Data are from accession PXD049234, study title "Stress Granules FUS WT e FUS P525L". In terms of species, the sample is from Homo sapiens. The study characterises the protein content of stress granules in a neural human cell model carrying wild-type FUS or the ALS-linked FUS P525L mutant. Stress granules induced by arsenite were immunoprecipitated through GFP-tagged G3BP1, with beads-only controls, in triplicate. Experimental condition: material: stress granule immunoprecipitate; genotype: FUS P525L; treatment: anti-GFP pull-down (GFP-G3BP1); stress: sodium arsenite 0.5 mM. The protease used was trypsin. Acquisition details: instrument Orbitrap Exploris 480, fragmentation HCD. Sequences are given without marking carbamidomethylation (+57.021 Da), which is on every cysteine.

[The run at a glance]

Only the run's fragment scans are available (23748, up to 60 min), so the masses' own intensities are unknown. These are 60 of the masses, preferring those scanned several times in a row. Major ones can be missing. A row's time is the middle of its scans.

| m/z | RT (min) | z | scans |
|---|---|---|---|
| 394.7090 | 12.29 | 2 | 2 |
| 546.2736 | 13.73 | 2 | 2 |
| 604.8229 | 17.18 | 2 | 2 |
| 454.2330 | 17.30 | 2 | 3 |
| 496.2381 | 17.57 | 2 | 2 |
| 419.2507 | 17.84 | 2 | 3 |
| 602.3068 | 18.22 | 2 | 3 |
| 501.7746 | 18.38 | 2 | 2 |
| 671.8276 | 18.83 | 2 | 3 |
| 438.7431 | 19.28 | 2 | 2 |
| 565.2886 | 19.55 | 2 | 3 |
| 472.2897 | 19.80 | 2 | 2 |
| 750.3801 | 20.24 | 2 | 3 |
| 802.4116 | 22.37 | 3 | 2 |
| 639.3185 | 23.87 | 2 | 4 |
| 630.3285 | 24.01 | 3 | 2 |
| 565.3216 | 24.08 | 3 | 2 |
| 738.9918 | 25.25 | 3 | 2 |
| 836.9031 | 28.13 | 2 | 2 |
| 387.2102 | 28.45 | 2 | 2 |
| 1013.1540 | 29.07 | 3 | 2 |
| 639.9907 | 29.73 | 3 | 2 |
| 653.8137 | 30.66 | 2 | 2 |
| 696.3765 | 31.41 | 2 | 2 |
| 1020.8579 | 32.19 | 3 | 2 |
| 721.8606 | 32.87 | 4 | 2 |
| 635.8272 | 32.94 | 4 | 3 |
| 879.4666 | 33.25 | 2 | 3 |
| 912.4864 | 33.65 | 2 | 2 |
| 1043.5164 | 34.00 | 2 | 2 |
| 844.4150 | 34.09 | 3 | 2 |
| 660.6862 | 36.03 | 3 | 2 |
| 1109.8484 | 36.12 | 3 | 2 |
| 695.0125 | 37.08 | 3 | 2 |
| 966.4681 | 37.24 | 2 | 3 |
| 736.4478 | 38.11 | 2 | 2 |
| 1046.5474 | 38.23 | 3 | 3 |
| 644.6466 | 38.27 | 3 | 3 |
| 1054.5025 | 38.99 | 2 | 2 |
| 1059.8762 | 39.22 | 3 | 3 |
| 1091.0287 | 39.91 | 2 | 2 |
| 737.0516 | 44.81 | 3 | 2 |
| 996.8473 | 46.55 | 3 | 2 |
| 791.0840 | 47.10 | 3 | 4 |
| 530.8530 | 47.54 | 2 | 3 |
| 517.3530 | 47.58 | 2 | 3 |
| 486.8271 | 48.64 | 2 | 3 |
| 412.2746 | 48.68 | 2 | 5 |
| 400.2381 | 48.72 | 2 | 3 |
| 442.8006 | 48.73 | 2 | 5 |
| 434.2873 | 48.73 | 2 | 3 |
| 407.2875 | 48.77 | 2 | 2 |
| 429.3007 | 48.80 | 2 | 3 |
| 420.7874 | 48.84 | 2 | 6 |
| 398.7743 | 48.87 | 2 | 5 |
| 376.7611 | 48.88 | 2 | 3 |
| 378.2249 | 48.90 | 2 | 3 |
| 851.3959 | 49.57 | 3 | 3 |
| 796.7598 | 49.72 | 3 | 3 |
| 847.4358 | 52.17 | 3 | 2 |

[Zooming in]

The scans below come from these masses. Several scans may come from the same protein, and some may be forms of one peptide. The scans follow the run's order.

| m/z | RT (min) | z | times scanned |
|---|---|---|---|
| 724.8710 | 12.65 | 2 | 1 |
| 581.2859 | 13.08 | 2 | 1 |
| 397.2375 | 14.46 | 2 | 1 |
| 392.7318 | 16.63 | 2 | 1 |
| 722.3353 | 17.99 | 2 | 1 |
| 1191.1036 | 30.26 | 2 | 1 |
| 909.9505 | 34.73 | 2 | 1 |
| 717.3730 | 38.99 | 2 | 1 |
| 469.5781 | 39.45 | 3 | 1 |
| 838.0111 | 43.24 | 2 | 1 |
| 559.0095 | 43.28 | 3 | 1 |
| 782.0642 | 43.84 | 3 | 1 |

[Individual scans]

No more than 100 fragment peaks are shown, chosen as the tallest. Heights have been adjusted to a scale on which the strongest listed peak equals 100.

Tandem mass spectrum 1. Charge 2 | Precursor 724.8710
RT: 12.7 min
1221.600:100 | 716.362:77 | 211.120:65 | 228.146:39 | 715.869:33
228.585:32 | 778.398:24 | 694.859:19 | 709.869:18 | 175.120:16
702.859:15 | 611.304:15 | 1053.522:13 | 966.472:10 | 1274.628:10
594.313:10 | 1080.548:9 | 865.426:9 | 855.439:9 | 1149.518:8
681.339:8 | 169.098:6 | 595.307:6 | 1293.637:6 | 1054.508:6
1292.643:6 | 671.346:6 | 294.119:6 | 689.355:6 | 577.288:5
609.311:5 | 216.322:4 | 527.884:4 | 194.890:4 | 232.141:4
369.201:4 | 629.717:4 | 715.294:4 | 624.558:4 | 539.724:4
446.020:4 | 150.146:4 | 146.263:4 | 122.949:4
Proposed sequence: ARPASTSPSPGAHGR
Confidence: 99%
From: Serine/arginine repetitive matrix protein 3 (SRRM3, A6NNA2)
Fragment assignments: 169.098: int(PA), 175.120: y1+, 211.120: b2-NH3+, 228.146: b2+, 232.141: y2+, 369.201: y3+, 577.288: y6-NH3+, 594.313: y6+, 609.311: b13++, 611.304: y13++, 671.346: b7+, 681.339: y7+, 689.355: y14++, 715.869: precursor-H2O++, 716.362: precursor-NH3++, 778.398: y8+, 855.439: b9+, 865.426: y9+, 966.472: y10+, 1080.548: b12+, 1221.600: y13+, 1274.628: b14+

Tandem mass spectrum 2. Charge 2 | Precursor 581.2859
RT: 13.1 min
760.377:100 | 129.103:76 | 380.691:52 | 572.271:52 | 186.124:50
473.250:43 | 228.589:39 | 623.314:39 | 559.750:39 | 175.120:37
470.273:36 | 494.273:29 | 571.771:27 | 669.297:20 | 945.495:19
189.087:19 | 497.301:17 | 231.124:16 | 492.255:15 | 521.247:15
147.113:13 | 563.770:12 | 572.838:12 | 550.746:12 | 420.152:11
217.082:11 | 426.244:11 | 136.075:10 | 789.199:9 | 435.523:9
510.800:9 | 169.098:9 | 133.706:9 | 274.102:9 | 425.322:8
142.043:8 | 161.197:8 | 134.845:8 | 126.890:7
Proposed sequence: SEGKHEGVYR
Confidence: 99%
From: Tudor domain-containing protein 3 (TDRD3, Q9H7E2)
Fragment assignments: 136.075: Y immonium, 175.120: y1+, 186.124: int(GK), 189.087: a2+, 217.082: b2+, 274.102: b3+, 380.691: y6++, 473.250: y8++, 494.273: y4+, 521.247: b5-H2O+, 623.314: y5+, 760.377: y6+, 945.495: y8+

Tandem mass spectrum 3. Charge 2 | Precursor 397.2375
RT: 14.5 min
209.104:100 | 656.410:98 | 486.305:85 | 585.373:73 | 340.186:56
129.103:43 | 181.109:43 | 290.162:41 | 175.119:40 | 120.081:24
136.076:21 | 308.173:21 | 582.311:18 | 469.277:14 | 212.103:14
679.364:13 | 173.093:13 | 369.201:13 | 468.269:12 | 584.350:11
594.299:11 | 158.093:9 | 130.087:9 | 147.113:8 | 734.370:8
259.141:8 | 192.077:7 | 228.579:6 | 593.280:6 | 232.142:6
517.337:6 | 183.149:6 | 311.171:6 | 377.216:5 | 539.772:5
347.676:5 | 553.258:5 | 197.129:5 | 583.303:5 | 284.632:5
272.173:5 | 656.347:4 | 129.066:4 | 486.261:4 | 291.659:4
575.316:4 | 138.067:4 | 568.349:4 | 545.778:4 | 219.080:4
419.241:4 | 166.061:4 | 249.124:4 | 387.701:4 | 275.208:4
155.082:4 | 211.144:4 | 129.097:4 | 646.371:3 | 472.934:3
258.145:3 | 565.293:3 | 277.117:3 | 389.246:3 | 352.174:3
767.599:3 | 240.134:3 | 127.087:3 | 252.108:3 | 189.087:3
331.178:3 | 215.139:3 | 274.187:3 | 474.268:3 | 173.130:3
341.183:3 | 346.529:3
Proposed sequence: HAVPITR
Confidence: 99%
From: C2 domain-containing protein 3 (C2CD3, Q4AC94)
Fragment assignments: 158.093: y1-NH3+, 175.119: y1+, 181.109: a2+, 197.129: int(VP), 209.104: b2+, 215.139: int(IT), 259.141: y2-NH3+, 290.162: b3-H2O+, 308.173: b3+, 469.277: y4-NH3+, 486.305: y4+, 568.349: y5-NH3+, 585.373: y5+, 656.410: y6+
Likely co-fragmented peptide: LPNVHGR/2 at m/z 396.73, with 211.144: b2+, 232.142: y2+, 369.201: y3+, 468.269: y4+, 582.311: y5+, 679.364: y6+

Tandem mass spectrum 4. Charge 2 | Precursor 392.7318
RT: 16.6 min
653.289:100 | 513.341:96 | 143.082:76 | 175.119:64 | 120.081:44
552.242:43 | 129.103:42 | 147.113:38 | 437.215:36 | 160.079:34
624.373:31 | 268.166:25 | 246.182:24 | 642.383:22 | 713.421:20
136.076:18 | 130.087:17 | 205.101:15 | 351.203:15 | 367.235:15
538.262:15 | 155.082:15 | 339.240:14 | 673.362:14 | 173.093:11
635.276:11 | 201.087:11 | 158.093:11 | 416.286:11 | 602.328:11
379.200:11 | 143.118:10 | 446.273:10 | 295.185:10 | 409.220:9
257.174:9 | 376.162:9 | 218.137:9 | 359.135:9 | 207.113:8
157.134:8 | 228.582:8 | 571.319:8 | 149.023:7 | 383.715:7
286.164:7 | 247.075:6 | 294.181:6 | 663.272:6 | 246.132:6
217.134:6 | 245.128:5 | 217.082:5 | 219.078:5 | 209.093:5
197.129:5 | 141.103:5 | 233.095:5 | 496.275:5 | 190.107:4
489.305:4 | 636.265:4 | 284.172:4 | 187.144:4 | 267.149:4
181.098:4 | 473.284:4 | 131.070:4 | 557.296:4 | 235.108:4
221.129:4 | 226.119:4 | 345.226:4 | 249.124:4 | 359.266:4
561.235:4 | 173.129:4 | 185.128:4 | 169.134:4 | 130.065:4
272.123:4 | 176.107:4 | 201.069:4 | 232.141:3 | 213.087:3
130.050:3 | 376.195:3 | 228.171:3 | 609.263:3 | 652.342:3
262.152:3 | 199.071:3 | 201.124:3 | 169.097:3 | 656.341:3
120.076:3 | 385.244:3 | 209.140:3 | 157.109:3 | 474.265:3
Proposed sequence: AAEPGLVK
Confidence: 99%
From: Serine/arginine repetitive matrix protein 3 (SRRM3, A6NNA2)
Fragment assignments: 129.103: y1-H2O+, 130.087: y1-NH3+, 143.082: b2+, 147.113: y1+, 228.171: y2-H2O+, 246.182: y2+, 257.174: y5++, 268.166: int(PGL), 272.123: b3+, 359.266: y3+, 367.235: int(PGLV), 416.286: y4+, 513.341: y5+, 624.373: y6-H2O+, 642.383: y6+, 713.421: y7+

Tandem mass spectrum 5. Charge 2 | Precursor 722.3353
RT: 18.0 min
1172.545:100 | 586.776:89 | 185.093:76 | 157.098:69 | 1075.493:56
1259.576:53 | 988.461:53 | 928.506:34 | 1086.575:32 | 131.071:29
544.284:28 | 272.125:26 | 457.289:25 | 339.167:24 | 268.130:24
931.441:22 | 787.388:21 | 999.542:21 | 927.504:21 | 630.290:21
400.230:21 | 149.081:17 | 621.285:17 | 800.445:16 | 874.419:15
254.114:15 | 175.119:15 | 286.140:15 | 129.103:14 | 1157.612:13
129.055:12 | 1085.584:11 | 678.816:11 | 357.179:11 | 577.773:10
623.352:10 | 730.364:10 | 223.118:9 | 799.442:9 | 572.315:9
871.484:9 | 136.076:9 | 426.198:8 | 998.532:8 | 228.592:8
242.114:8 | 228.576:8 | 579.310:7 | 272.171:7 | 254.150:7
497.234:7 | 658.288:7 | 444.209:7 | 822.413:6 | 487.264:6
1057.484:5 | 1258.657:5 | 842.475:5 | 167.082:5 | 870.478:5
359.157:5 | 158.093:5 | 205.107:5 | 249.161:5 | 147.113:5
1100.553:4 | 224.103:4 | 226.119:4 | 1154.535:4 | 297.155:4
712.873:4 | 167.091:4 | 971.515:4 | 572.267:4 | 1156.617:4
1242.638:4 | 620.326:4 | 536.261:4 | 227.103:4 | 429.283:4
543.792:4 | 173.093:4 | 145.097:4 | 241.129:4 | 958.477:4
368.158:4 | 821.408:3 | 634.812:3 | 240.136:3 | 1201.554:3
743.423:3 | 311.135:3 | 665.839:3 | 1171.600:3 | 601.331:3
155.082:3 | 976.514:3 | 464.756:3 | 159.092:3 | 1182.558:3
Proposed sequence: SPSPSGGSGWGSPQR
Confidence: 99%
From: Serine/arginine repetitive matrix protein 3 (SRRM3, A6NNA2)
Fragment assignments: 157.098: a2+, 158.093: y1-NH3+, 159.092: W immonium, 167.082: b2-H2O+, 175.119: y1+, 185.093: b2+, 224.103: int(PSG-H2O), 226.119: int(PQ), 242.114: int(PSG), 254.114: b3-H2O+, 272.125: b3+, 400.230: y3+, 426.198: int(PSPSG), 487.264: y4+, 544.284: y5+, 577.773: y12-H2O++, 586.776: y12++, 621.285: y13-H2O++, 630.290: y13++, 678.816: y14++, 730.364: y6+, 787.388: y7+, 874.419: y8+, 931.441: y9+, 988.461: y10+, 1057.484: y11-H2O+, 1075.493: y11+, 1154.535: y12-H2O+, 1172.545: y12+, 1259.576: y13+

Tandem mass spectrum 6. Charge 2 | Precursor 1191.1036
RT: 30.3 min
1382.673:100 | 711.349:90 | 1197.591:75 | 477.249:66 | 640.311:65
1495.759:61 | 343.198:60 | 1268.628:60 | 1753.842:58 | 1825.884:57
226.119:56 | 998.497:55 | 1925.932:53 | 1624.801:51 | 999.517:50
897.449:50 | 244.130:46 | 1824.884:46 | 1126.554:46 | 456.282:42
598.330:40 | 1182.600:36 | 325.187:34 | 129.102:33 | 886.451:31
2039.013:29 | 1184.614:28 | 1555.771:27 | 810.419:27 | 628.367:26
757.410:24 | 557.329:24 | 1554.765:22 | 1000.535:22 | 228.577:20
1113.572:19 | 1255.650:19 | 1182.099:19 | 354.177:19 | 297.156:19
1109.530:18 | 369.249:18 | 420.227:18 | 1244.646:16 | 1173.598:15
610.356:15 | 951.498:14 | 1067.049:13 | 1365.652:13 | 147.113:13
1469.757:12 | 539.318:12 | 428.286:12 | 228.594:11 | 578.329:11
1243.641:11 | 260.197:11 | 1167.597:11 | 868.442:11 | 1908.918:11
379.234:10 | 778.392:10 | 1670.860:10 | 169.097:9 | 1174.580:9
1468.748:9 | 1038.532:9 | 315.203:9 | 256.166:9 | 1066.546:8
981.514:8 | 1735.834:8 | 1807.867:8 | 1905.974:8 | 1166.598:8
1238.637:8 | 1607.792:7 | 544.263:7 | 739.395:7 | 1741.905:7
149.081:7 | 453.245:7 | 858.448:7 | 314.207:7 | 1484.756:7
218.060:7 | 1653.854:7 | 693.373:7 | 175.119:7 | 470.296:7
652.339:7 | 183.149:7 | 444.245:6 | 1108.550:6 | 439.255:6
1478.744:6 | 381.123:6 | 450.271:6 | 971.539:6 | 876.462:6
Proposed sequence: DKVLTAEELNAAQTSVAYGCIK
Confidence: 99%
From: Arginine--tRNA ligase, cytoplasmic (RARS1, P54136)
Fragment assignments: 129.102: y1-H2O+, 147.113: y1+, 218.060: int(GC), 226.119: b2-H2O+, 244.130: b2+, 260.197: y2+, 314.207: int(VLT), 315.203: a3+, 325.187: b3-H2O+, 343.198: b3+, 381.123: int(YGC), 420.227: y3+, 428.286: a4+, 439.255: b4-NH3+, 456.282: b4+, 477.249: y4+, 539.318: b5-H2O+, 557.329: b5+, 610.356: b6-H2O+, 628.367: b6+, 640.311: y5+, 711.349: y6+, 739.395: b7-H2O+, 757.410: b7+, 810.419: y7+, 868.442: b8-H2O+, 886.451: b8+, 897.449: y8+, 998.497: y9+, 1108.550: y10-H2O+, 1109.530: y10-NH3+, 1113.572: b10+, 1126.554: y10+, 1166.598: b11-H2O+, 1167.597: b11-NH3+, 1182.099: precursor-H2O++, 1182.600: precursor-NH3++, 1184.614: b11+, 1197.591: y11+, 1238.637: b12-NH3+, 1255.650: b12+, 1268.628: y12+, 1365.652: y13-NH3+, 1382.673: y13+, 1484.756: b14+, 1495.759: y14+, 1554.765: b15-NH3+, 1555.771: b15-NH3+ M+1, 1624.801: y15+, 1670.860: b16+, 1735.834: y16-H2O+, 1741.905: b17+, 1753.842: y16+, 1807.867: y17-NH3+, 1824.884: y17+, 1825.884: y17+ M+1, 1925.932: y18+, 2039.013: y19+

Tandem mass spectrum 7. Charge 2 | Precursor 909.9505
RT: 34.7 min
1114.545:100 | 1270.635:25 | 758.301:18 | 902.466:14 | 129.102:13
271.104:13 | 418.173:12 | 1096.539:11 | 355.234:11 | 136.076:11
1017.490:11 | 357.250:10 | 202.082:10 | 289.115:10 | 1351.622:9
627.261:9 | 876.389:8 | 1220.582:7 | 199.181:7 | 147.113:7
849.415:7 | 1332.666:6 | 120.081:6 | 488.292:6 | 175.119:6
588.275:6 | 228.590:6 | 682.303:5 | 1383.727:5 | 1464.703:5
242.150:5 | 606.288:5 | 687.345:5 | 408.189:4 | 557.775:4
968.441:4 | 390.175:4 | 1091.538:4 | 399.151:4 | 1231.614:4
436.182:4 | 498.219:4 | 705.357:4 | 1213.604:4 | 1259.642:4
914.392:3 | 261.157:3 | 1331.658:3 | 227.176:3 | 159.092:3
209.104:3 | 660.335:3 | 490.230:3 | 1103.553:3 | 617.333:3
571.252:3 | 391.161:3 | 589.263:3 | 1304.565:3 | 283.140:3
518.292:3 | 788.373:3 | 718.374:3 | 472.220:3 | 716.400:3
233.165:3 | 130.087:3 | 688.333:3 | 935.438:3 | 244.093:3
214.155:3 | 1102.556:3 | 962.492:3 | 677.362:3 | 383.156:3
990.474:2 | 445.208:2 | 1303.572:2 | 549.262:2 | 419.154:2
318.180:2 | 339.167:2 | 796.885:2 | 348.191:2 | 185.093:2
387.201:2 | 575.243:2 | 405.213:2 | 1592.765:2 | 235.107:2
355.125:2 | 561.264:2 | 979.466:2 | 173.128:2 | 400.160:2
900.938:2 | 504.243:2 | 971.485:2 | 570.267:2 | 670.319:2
Proposed sequence: SNSFIGVPN[Deamidated]GEVEMPLK
Confidence: 99%
From: Tudor domain-containing protein 3 (TDRD3, Q9H7E2)
Fragment assignments: 120.081: F immonium, 129.102: y1-H2O+, 130.087: y1-NH3+, 147.113: y1+, 202.082: b2+, 235.107: int(SF), 271.104: b3-H2O+, 289.115: b3+, 318.180: int(FIG), 348.191: int(SFI), 357.250: y3+, 399.151: int(PN[Deamidated]GE), 405.213: int(SFIG), 408.189: a4+, 418.173: b4-H2O+, 419.154: b4-NH3+, 436.182: b4+, 488.292: y4+, 498.219: int(PN[Deamidated]GEV), 549.262: b5+, 557.775: y10++, 588.275: b6-H2O+, 589.263: b6-NH3+, 606.288: b6+, 617.333: y5+, 627.261: int(PN[Deamidated]GEVE), 677.362: a7+, 687.345: b7-H2O+, 688.333: b7-NH3+, 705.357: b7+, 716.400: y6+, 900.938: precursor-H2O++, 902.466: y8+, 1017.490: y9+, 1096.539: y10-H2O+, 1114.545: y10+, 1213.604: y11+, 1270.635: y12+, 1383.727: y13+

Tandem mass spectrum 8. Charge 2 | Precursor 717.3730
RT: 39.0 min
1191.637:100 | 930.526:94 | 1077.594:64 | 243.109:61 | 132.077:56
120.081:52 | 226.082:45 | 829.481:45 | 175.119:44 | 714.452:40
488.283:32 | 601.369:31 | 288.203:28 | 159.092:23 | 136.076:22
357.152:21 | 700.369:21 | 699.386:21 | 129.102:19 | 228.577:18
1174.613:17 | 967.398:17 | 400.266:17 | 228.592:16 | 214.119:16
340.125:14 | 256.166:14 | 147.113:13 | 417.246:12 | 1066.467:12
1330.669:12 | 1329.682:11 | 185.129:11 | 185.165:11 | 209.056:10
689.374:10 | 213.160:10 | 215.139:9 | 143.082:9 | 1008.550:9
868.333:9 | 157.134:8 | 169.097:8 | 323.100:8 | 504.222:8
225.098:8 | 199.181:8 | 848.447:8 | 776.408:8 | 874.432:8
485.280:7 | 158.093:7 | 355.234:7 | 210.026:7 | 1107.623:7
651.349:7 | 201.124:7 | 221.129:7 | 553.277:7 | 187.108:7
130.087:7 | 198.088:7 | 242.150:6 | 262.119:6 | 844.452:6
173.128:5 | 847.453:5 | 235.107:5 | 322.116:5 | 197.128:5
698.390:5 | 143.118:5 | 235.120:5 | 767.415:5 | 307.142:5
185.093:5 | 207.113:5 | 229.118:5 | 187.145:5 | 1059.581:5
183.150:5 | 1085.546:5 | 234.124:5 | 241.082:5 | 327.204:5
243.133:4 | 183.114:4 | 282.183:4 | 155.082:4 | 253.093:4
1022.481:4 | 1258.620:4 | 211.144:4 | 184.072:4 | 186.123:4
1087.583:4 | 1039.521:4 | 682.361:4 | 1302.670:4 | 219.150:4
Proposed sequence: NQNFTDLLAELR
Confidence: 99%
From: Centrosomal protein of 162 kDa (CEP162, Q5TB80)
Fragment assignments: 120.081: F immonium, 157.134: int(LA-CO), 158.093: y1-NH3+, 175.119: y1+, 185.129: int(LA), 201.124: int(DL-CO), 215.139: int(EL-CO), 225.098: b2-H2O+, 226.082: b2-NH3+, 229.118: int(DL), 234.124: int(NF-CO), 243.109: b2+, 243.133: int(EL), 262.119: int(NF), 288.203: y2+, 340.125: b3-NH3+, 357.152: b3+, 417.246: y3+, 488.283: y4+, 504.222: b4+, 601.369: y5+, 651.349: y11-H2O++, 714.452: y6+, 829.481: y7+, 930.526: y8+, 1059.581: y9-H2O+, 1077.594: y9+, 1174.613: y10-NH3+, 1191.637: y10+, 1302.670: y11-NH3+
Likely co-fragmented peptide: AAALVLQTIWGYK/2 at m/z 717.41, with 143.082: b2+, 147.113: y1+, 214.119: b3+, 327.204: b4+, 553.277: y4+, 767.415: y6+, 1008.550: y8+, 1107.623: y9+

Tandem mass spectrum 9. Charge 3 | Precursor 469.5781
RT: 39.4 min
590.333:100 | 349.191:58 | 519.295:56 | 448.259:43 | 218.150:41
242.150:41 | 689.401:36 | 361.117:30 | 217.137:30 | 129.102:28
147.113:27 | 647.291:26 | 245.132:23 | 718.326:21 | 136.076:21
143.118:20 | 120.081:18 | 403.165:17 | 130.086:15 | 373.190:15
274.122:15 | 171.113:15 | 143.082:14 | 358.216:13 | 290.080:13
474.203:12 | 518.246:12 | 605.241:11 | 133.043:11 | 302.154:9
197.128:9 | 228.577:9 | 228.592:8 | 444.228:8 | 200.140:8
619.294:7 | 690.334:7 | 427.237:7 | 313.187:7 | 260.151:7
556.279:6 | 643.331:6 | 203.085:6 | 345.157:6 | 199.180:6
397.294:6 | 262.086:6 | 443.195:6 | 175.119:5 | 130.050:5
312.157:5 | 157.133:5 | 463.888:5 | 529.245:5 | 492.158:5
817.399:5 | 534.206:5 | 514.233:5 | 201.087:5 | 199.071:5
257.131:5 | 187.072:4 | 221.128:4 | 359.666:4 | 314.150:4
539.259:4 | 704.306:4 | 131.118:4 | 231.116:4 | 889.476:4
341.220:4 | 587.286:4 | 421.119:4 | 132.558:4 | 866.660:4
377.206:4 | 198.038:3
Proposed sequence: MLLCEAVAAVMAK
Confidence: 99%
From: Arginine--tRNA ligase, cytoplasmic (RARS1, P54136)
Fragment assignments: 129.102: y1-H2O+, 130.086: y1-NH3+, 133.043: C(cam) immonium, 143.082: int(AA), 143.118: int(AV-CO), 147.113: y1+, 171.113: int(AV), 200.140: y2-H2O+, 201.087: int(EA), 203.085: int(MA), 217.137: a2+, 218.150: y2+, 231.116: int(VM), 242.150: int(AVA), 245.132: b2+, 260.151: y5++, 262.086: int(CE-CO), 274.122: int(LC), 290.080: int(CE), 302.154: int(AVM), 313.187: int(AVAA), 341.220: int(VAAV), 349.191: y3+, 358.216: b3+, 361.117: int(CEA), 373.190: int(AAVM), 403.165: int(LCE), 448.259: y4+, 474.203: int(LCEA), 518.246: b4+, 519.295: y5+, 590.333: y6+, 619.294: a5+, 647.291: b5+, 689.401: y7+, 690.334: a6+, 718.326: b6+, 817.399: b7+, 889.476: y9+

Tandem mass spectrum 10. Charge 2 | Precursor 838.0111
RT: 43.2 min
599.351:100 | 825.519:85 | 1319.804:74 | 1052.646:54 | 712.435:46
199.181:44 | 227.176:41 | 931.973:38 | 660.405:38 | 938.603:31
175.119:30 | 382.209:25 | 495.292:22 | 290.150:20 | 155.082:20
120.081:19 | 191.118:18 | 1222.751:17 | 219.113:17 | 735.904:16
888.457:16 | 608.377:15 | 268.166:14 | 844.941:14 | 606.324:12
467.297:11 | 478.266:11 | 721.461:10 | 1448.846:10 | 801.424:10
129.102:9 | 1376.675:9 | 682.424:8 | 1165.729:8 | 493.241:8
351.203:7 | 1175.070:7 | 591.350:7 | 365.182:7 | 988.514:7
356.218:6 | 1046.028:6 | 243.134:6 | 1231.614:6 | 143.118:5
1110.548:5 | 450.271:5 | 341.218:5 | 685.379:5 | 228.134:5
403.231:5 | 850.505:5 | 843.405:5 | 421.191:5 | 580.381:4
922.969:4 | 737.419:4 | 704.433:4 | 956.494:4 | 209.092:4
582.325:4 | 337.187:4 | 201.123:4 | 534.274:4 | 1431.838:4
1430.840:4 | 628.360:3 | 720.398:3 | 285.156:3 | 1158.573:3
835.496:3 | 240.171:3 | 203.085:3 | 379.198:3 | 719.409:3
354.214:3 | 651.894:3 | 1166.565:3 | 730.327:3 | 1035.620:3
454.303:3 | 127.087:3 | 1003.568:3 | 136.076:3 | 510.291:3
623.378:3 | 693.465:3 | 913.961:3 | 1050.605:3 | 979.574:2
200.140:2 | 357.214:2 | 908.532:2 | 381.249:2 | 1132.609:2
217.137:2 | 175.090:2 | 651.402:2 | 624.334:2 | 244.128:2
Proposed sequence: ILEPGLNILIPVLDR
Confidence: 99%
From: Stomatin-like protein 2, mitochondrial (STOML2, Q9UJZ1)
Fragment assignments: 127.087: int(PG-CO), 155.082: int(PG), 175.119: y1+, 199.181: a2+, 200.140: int(LN-CO), 227.176: b2+, 228.134: int(LN), 243.134: int(LE), 268.166: int(PGL), 285.156: int(GLN), 341.218: int(LNI), 356.218: b3+, 382.209: int(PGLN), 403.231: y3+, 454.303: int(LNIL), 495.292: int(PGLNI), 510.291: b5+, 582.325: y5-NH3+, 599.351: y5+, 608.377: int(PGLNIL), 623.378: b6+, 651.402: y12-H2O++, 651.894: y12-NH3++, 660.405: y12++, 712.435: y6+, 719.409: b7-H2O+, 720.398: b7-NH3+, 737.419: b7+, 825.519: y7+, 850.505: b8+, 938.603: y8+, 1035.620: y9-NH3+, 1052.646: y9+, 1165.729: y10+, 1222.751: y11+, 1319.804: y12+, 1430.840: y13-H2O+, 1431.838: y13-H2O+ M+1, 1448.846: y13+

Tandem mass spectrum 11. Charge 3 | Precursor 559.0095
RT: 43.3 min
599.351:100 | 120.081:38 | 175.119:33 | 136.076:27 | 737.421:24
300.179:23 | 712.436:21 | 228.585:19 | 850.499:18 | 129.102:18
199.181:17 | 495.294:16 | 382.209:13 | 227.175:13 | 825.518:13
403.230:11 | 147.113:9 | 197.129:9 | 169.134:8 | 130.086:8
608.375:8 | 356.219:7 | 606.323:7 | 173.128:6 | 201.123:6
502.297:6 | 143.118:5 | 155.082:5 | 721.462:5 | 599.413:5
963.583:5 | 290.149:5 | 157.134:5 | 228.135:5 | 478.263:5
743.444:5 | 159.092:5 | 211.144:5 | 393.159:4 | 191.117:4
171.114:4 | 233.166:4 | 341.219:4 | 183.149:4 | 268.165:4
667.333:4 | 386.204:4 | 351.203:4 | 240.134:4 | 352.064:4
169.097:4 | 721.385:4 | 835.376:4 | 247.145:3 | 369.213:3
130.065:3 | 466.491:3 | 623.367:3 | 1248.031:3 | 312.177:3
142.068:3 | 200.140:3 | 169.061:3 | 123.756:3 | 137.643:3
The same neutral mass as scan 10, in a different charge state and at about the same time. Recurring here: that scan's b3+, b7+, b8+, y1+, y3+, y5+, y6+ and y7+.
Proposed sequence: ILEPGLNILIPVLDR
Confidence: 99%
From: Stomatin-like protein 2, mitochondrial (STOML2, Q9UJZ1)
Fragment assignments: 143.118: int(GL-CO), 155.082: int(PG), 169.134: int(PV-CO), 171.114: int(GL), 175.119: y1+, 183.149: int(IP-CO), 197.129: int(PV), 199.181: a2+, 200.140: int(LN-CO), 211.144: int(IP), 227.175: b2+, 228.135: int(LN), 268.165: int(PGL), 290.149: y2+, 300.179: y5++, 341.219: int(LNI), 356.219: b3+, 382.209: int(PGLN), 386.204: y3-NH3+, 403.230: y3+, 495.294: int(PGLNI), 502.297: y4+, 599.351: y5+, 608.375: int(PGLNIL), 712.436: y6+, 737.421: b7+, 825.518: y7+, 850.499: b8+, 963.583: b9+

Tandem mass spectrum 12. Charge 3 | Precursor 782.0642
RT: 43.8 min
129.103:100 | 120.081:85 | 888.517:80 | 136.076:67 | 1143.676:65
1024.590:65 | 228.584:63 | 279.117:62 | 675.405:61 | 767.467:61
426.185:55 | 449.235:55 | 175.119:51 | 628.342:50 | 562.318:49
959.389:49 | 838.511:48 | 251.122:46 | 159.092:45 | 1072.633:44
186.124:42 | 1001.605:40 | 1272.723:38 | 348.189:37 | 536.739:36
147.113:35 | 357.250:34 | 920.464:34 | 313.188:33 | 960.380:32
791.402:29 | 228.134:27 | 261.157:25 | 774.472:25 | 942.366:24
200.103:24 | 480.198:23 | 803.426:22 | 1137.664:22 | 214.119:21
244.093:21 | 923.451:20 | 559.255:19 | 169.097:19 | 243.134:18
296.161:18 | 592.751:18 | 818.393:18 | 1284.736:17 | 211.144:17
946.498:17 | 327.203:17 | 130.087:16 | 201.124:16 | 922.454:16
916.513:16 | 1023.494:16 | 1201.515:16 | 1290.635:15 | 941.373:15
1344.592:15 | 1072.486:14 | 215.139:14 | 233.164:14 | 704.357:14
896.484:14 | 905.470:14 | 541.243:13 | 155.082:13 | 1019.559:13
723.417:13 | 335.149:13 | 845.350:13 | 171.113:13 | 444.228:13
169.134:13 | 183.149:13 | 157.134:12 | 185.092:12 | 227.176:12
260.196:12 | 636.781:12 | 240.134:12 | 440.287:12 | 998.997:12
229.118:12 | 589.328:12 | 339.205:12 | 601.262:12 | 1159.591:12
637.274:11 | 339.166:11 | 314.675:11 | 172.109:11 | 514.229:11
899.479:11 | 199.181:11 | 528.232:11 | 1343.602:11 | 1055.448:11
Proposed sequence: QALMDN[Deamidated]GNNLEAALNVLLTSNK
Confidence: 75%
Lower-ranked matches: QALMDNGN[Deamidated]NLEAALNVLLTSNK (20%)
The doubt is over which residue is modified.
From: Tudor domain-containing protein 3 (TDRD3, Q9H7E2)
Fragment assignments for the leading candidate: 129.103: y1-H2O+, 130.087: y1-NH3+, 147.113: y1+, 172.109: a2+, 200.103: b2+, 261.157: y2+, 296.161: b3-NH3+, 313.188: b3+, 327.203: int(LNV), 348.189: y3+, 440.287: int(LNVL), 444.228: b4+, 449.235: y4+, 541.243: b5-H2O+, 559.255: b5+, 562.318: y5+, 628.342: y12-NH3++, 675.405: y6+, 774.472: y7+, 845.350: b8+, 888.517: y8+, 941.373: b9-H2O+, 942.366: b9-NH3+, 959.389: b9+, 1001.605: y9+, 1055.448: b10-NH3+, 1072.486: b10+, 1072.633: y10+, 1143.676: y11+, 1201.515: b11+, 1272.723: y12+, 1343.602: b13+

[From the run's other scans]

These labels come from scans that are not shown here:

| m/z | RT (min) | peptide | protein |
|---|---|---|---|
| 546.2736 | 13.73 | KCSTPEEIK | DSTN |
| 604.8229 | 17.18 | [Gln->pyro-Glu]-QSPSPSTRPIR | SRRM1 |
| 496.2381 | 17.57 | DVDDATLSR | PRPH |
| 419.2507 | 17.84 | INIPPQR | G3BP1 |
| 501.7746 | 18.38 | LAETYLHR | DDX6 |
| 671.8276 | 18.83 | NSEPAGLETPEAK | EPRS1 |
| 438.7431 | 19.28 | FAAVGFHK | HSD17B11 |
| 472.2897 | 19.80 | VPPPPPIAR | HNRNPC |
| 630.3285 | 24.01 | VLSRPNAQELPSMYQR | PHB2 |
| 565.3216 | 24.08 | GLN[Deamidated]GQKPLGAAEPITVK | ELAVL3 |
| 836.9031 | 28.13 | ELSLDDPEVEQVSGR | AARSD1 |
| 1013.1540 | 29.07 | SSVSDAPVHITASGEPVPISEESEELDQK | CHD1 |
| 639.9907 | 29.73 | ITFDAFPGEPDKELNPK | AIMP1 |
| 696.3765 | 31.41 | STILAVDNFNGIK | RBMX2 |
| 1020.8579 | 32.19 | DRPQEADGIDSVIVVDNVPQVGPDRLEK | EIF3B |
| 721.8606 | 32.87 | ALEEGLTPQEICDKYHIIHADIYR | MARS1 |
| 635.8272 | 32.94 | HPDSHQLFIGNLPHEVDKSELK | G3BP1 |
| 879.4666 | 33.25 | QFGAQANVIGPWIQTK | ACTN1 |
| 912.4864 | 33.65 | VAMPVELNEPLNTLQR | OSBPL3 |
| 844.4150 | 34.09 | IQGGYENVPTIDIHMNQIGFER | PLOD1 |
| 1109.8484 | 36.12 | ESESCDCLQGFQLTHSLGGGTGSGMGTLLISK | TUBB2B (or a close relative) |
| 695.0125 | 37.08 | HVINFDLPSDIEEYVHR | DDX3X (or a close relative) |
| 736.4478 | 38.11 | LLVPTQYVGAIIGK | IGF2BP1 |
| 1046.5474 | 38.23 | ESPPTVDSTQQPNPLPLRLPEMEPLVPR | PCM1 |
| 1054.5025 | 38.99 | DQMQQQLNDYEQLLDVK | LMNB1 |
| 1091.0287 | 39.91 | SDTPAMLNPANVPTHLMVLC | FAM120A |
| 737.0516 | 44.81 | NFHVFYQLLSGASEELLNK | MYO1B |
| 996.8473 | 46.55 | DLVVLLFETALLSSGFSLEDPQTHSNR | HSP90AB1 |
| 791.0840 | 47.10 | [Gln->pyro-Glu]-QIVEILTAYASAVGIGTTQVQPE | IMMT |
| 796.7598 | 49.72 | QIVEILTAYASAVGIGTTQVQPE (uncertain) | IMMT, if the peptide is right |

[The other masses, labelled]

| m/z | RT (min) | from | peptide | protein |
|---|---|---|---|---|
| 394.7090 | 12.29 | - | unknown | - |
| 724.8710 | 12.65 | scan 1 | ARPASTSPSPGAHGR | SRRM3 |
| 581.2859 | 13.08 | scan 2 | SEGKHEGVYR | TDRD3 |
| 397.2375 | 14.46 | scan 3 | HAVPITR | C2CD3 |
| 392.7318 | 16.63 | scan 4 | AAEPGLVK | SRRM3 |
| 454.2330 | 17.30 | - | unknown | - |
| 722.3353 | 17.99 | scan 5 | SPSPSGGSGWGSPQR | SRRM3 |
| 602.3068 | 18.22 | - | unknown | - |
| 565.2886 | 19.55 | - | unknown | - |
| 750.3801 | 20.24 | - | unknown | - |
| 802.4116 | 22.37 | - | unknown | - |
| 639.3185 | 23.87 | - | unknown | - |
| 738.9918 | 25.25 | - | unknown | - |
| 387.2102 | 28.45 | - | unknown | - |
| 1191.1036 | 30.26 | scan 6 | DKVLTAEELNAAQTSVAYGCIK | RARS1 |
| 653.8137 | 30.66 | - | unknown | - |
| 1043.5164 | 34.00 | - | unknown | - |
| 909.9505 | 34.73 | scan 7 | SNSFIGVPN[Deamidated]GEVEMPLK | TDRD3 |
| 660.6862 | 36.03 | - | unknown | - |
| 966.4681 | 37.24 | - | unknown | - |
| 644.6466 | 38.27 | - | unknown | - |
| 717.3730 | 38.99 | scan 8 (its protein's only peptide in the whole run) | NQNFTDLLAELR | CEP162 (rests on one peptide) |
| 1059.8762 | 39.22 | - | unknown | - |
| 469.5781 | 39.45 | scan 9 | MLLCEAVAAVMAK | RARS1 |
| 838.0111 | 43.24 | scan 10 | ILEPGLNILIPVLDR | STOML2 |
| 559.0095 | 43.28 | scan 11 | ILEPGLNILIPVLDR | STOML2 |
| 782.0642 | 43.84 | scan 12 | QALMDN[Deamidated]GNNLEAALNVLLTSNK (site uncertain) | TDRD3 |
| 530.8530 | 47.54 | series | probably a PEG-type polymer or detergent, one of a series with steps of C2H4O | - |
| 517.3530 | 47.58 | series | probably a PEG-type polymer or detergent, one of a series with steps of C2H4O | - |
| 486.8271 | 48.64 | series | probably a PEG-type polymer or detergent, one of a series with steps of C2H4O | - |
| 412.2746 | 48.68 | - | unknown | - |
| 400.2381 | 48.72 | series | probably a PEG-type polymer or detergent, one of a series with steps of C2H4O | - |
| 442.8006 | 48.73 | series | probably a PEG-type polymer or detergent, one of a series with steps of C2H4O | - |
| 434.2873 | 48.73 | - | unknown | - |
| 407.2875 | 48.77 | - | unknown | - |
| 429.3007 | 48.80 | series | probably a PEG-type polymer or detergent, one of a series with steps of C2H4O | - |
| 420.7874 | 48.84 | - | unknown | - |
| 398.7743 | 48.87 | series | probably a PEG-type polymer or detergent, one of a series with steps of C2H4O | - |
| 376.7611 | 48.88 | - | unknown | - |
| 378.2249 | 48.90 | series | probably a PEG-type polymer or detergent, one of a series with steps of C2H4O | - |
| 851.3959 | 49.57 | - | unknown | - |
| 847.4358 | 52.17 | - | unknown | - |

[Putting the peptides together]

- Scans 1, 4 and 5: 3 peptides of Serine/arginine repetitive matrix protein 3 (SRRM3, A6NNA2). These scans cover residues 41-48, 299-313 and 465-479 of its 597 residues.
- Scans 2, 7 and 12: 3 peptides of Tudor domain-containing protein 3 (TDRD3, Q9H7E2). These scans cover residues 182-191, 214-235 and 487-503 of its 651 residues.
- Scans 6 and 9: 2 peptides of Arginine--tRNA ligase, cytoplasmic (RARS1, P54136). These scans cover residues 483-504 and 635-647 of its 660 residues.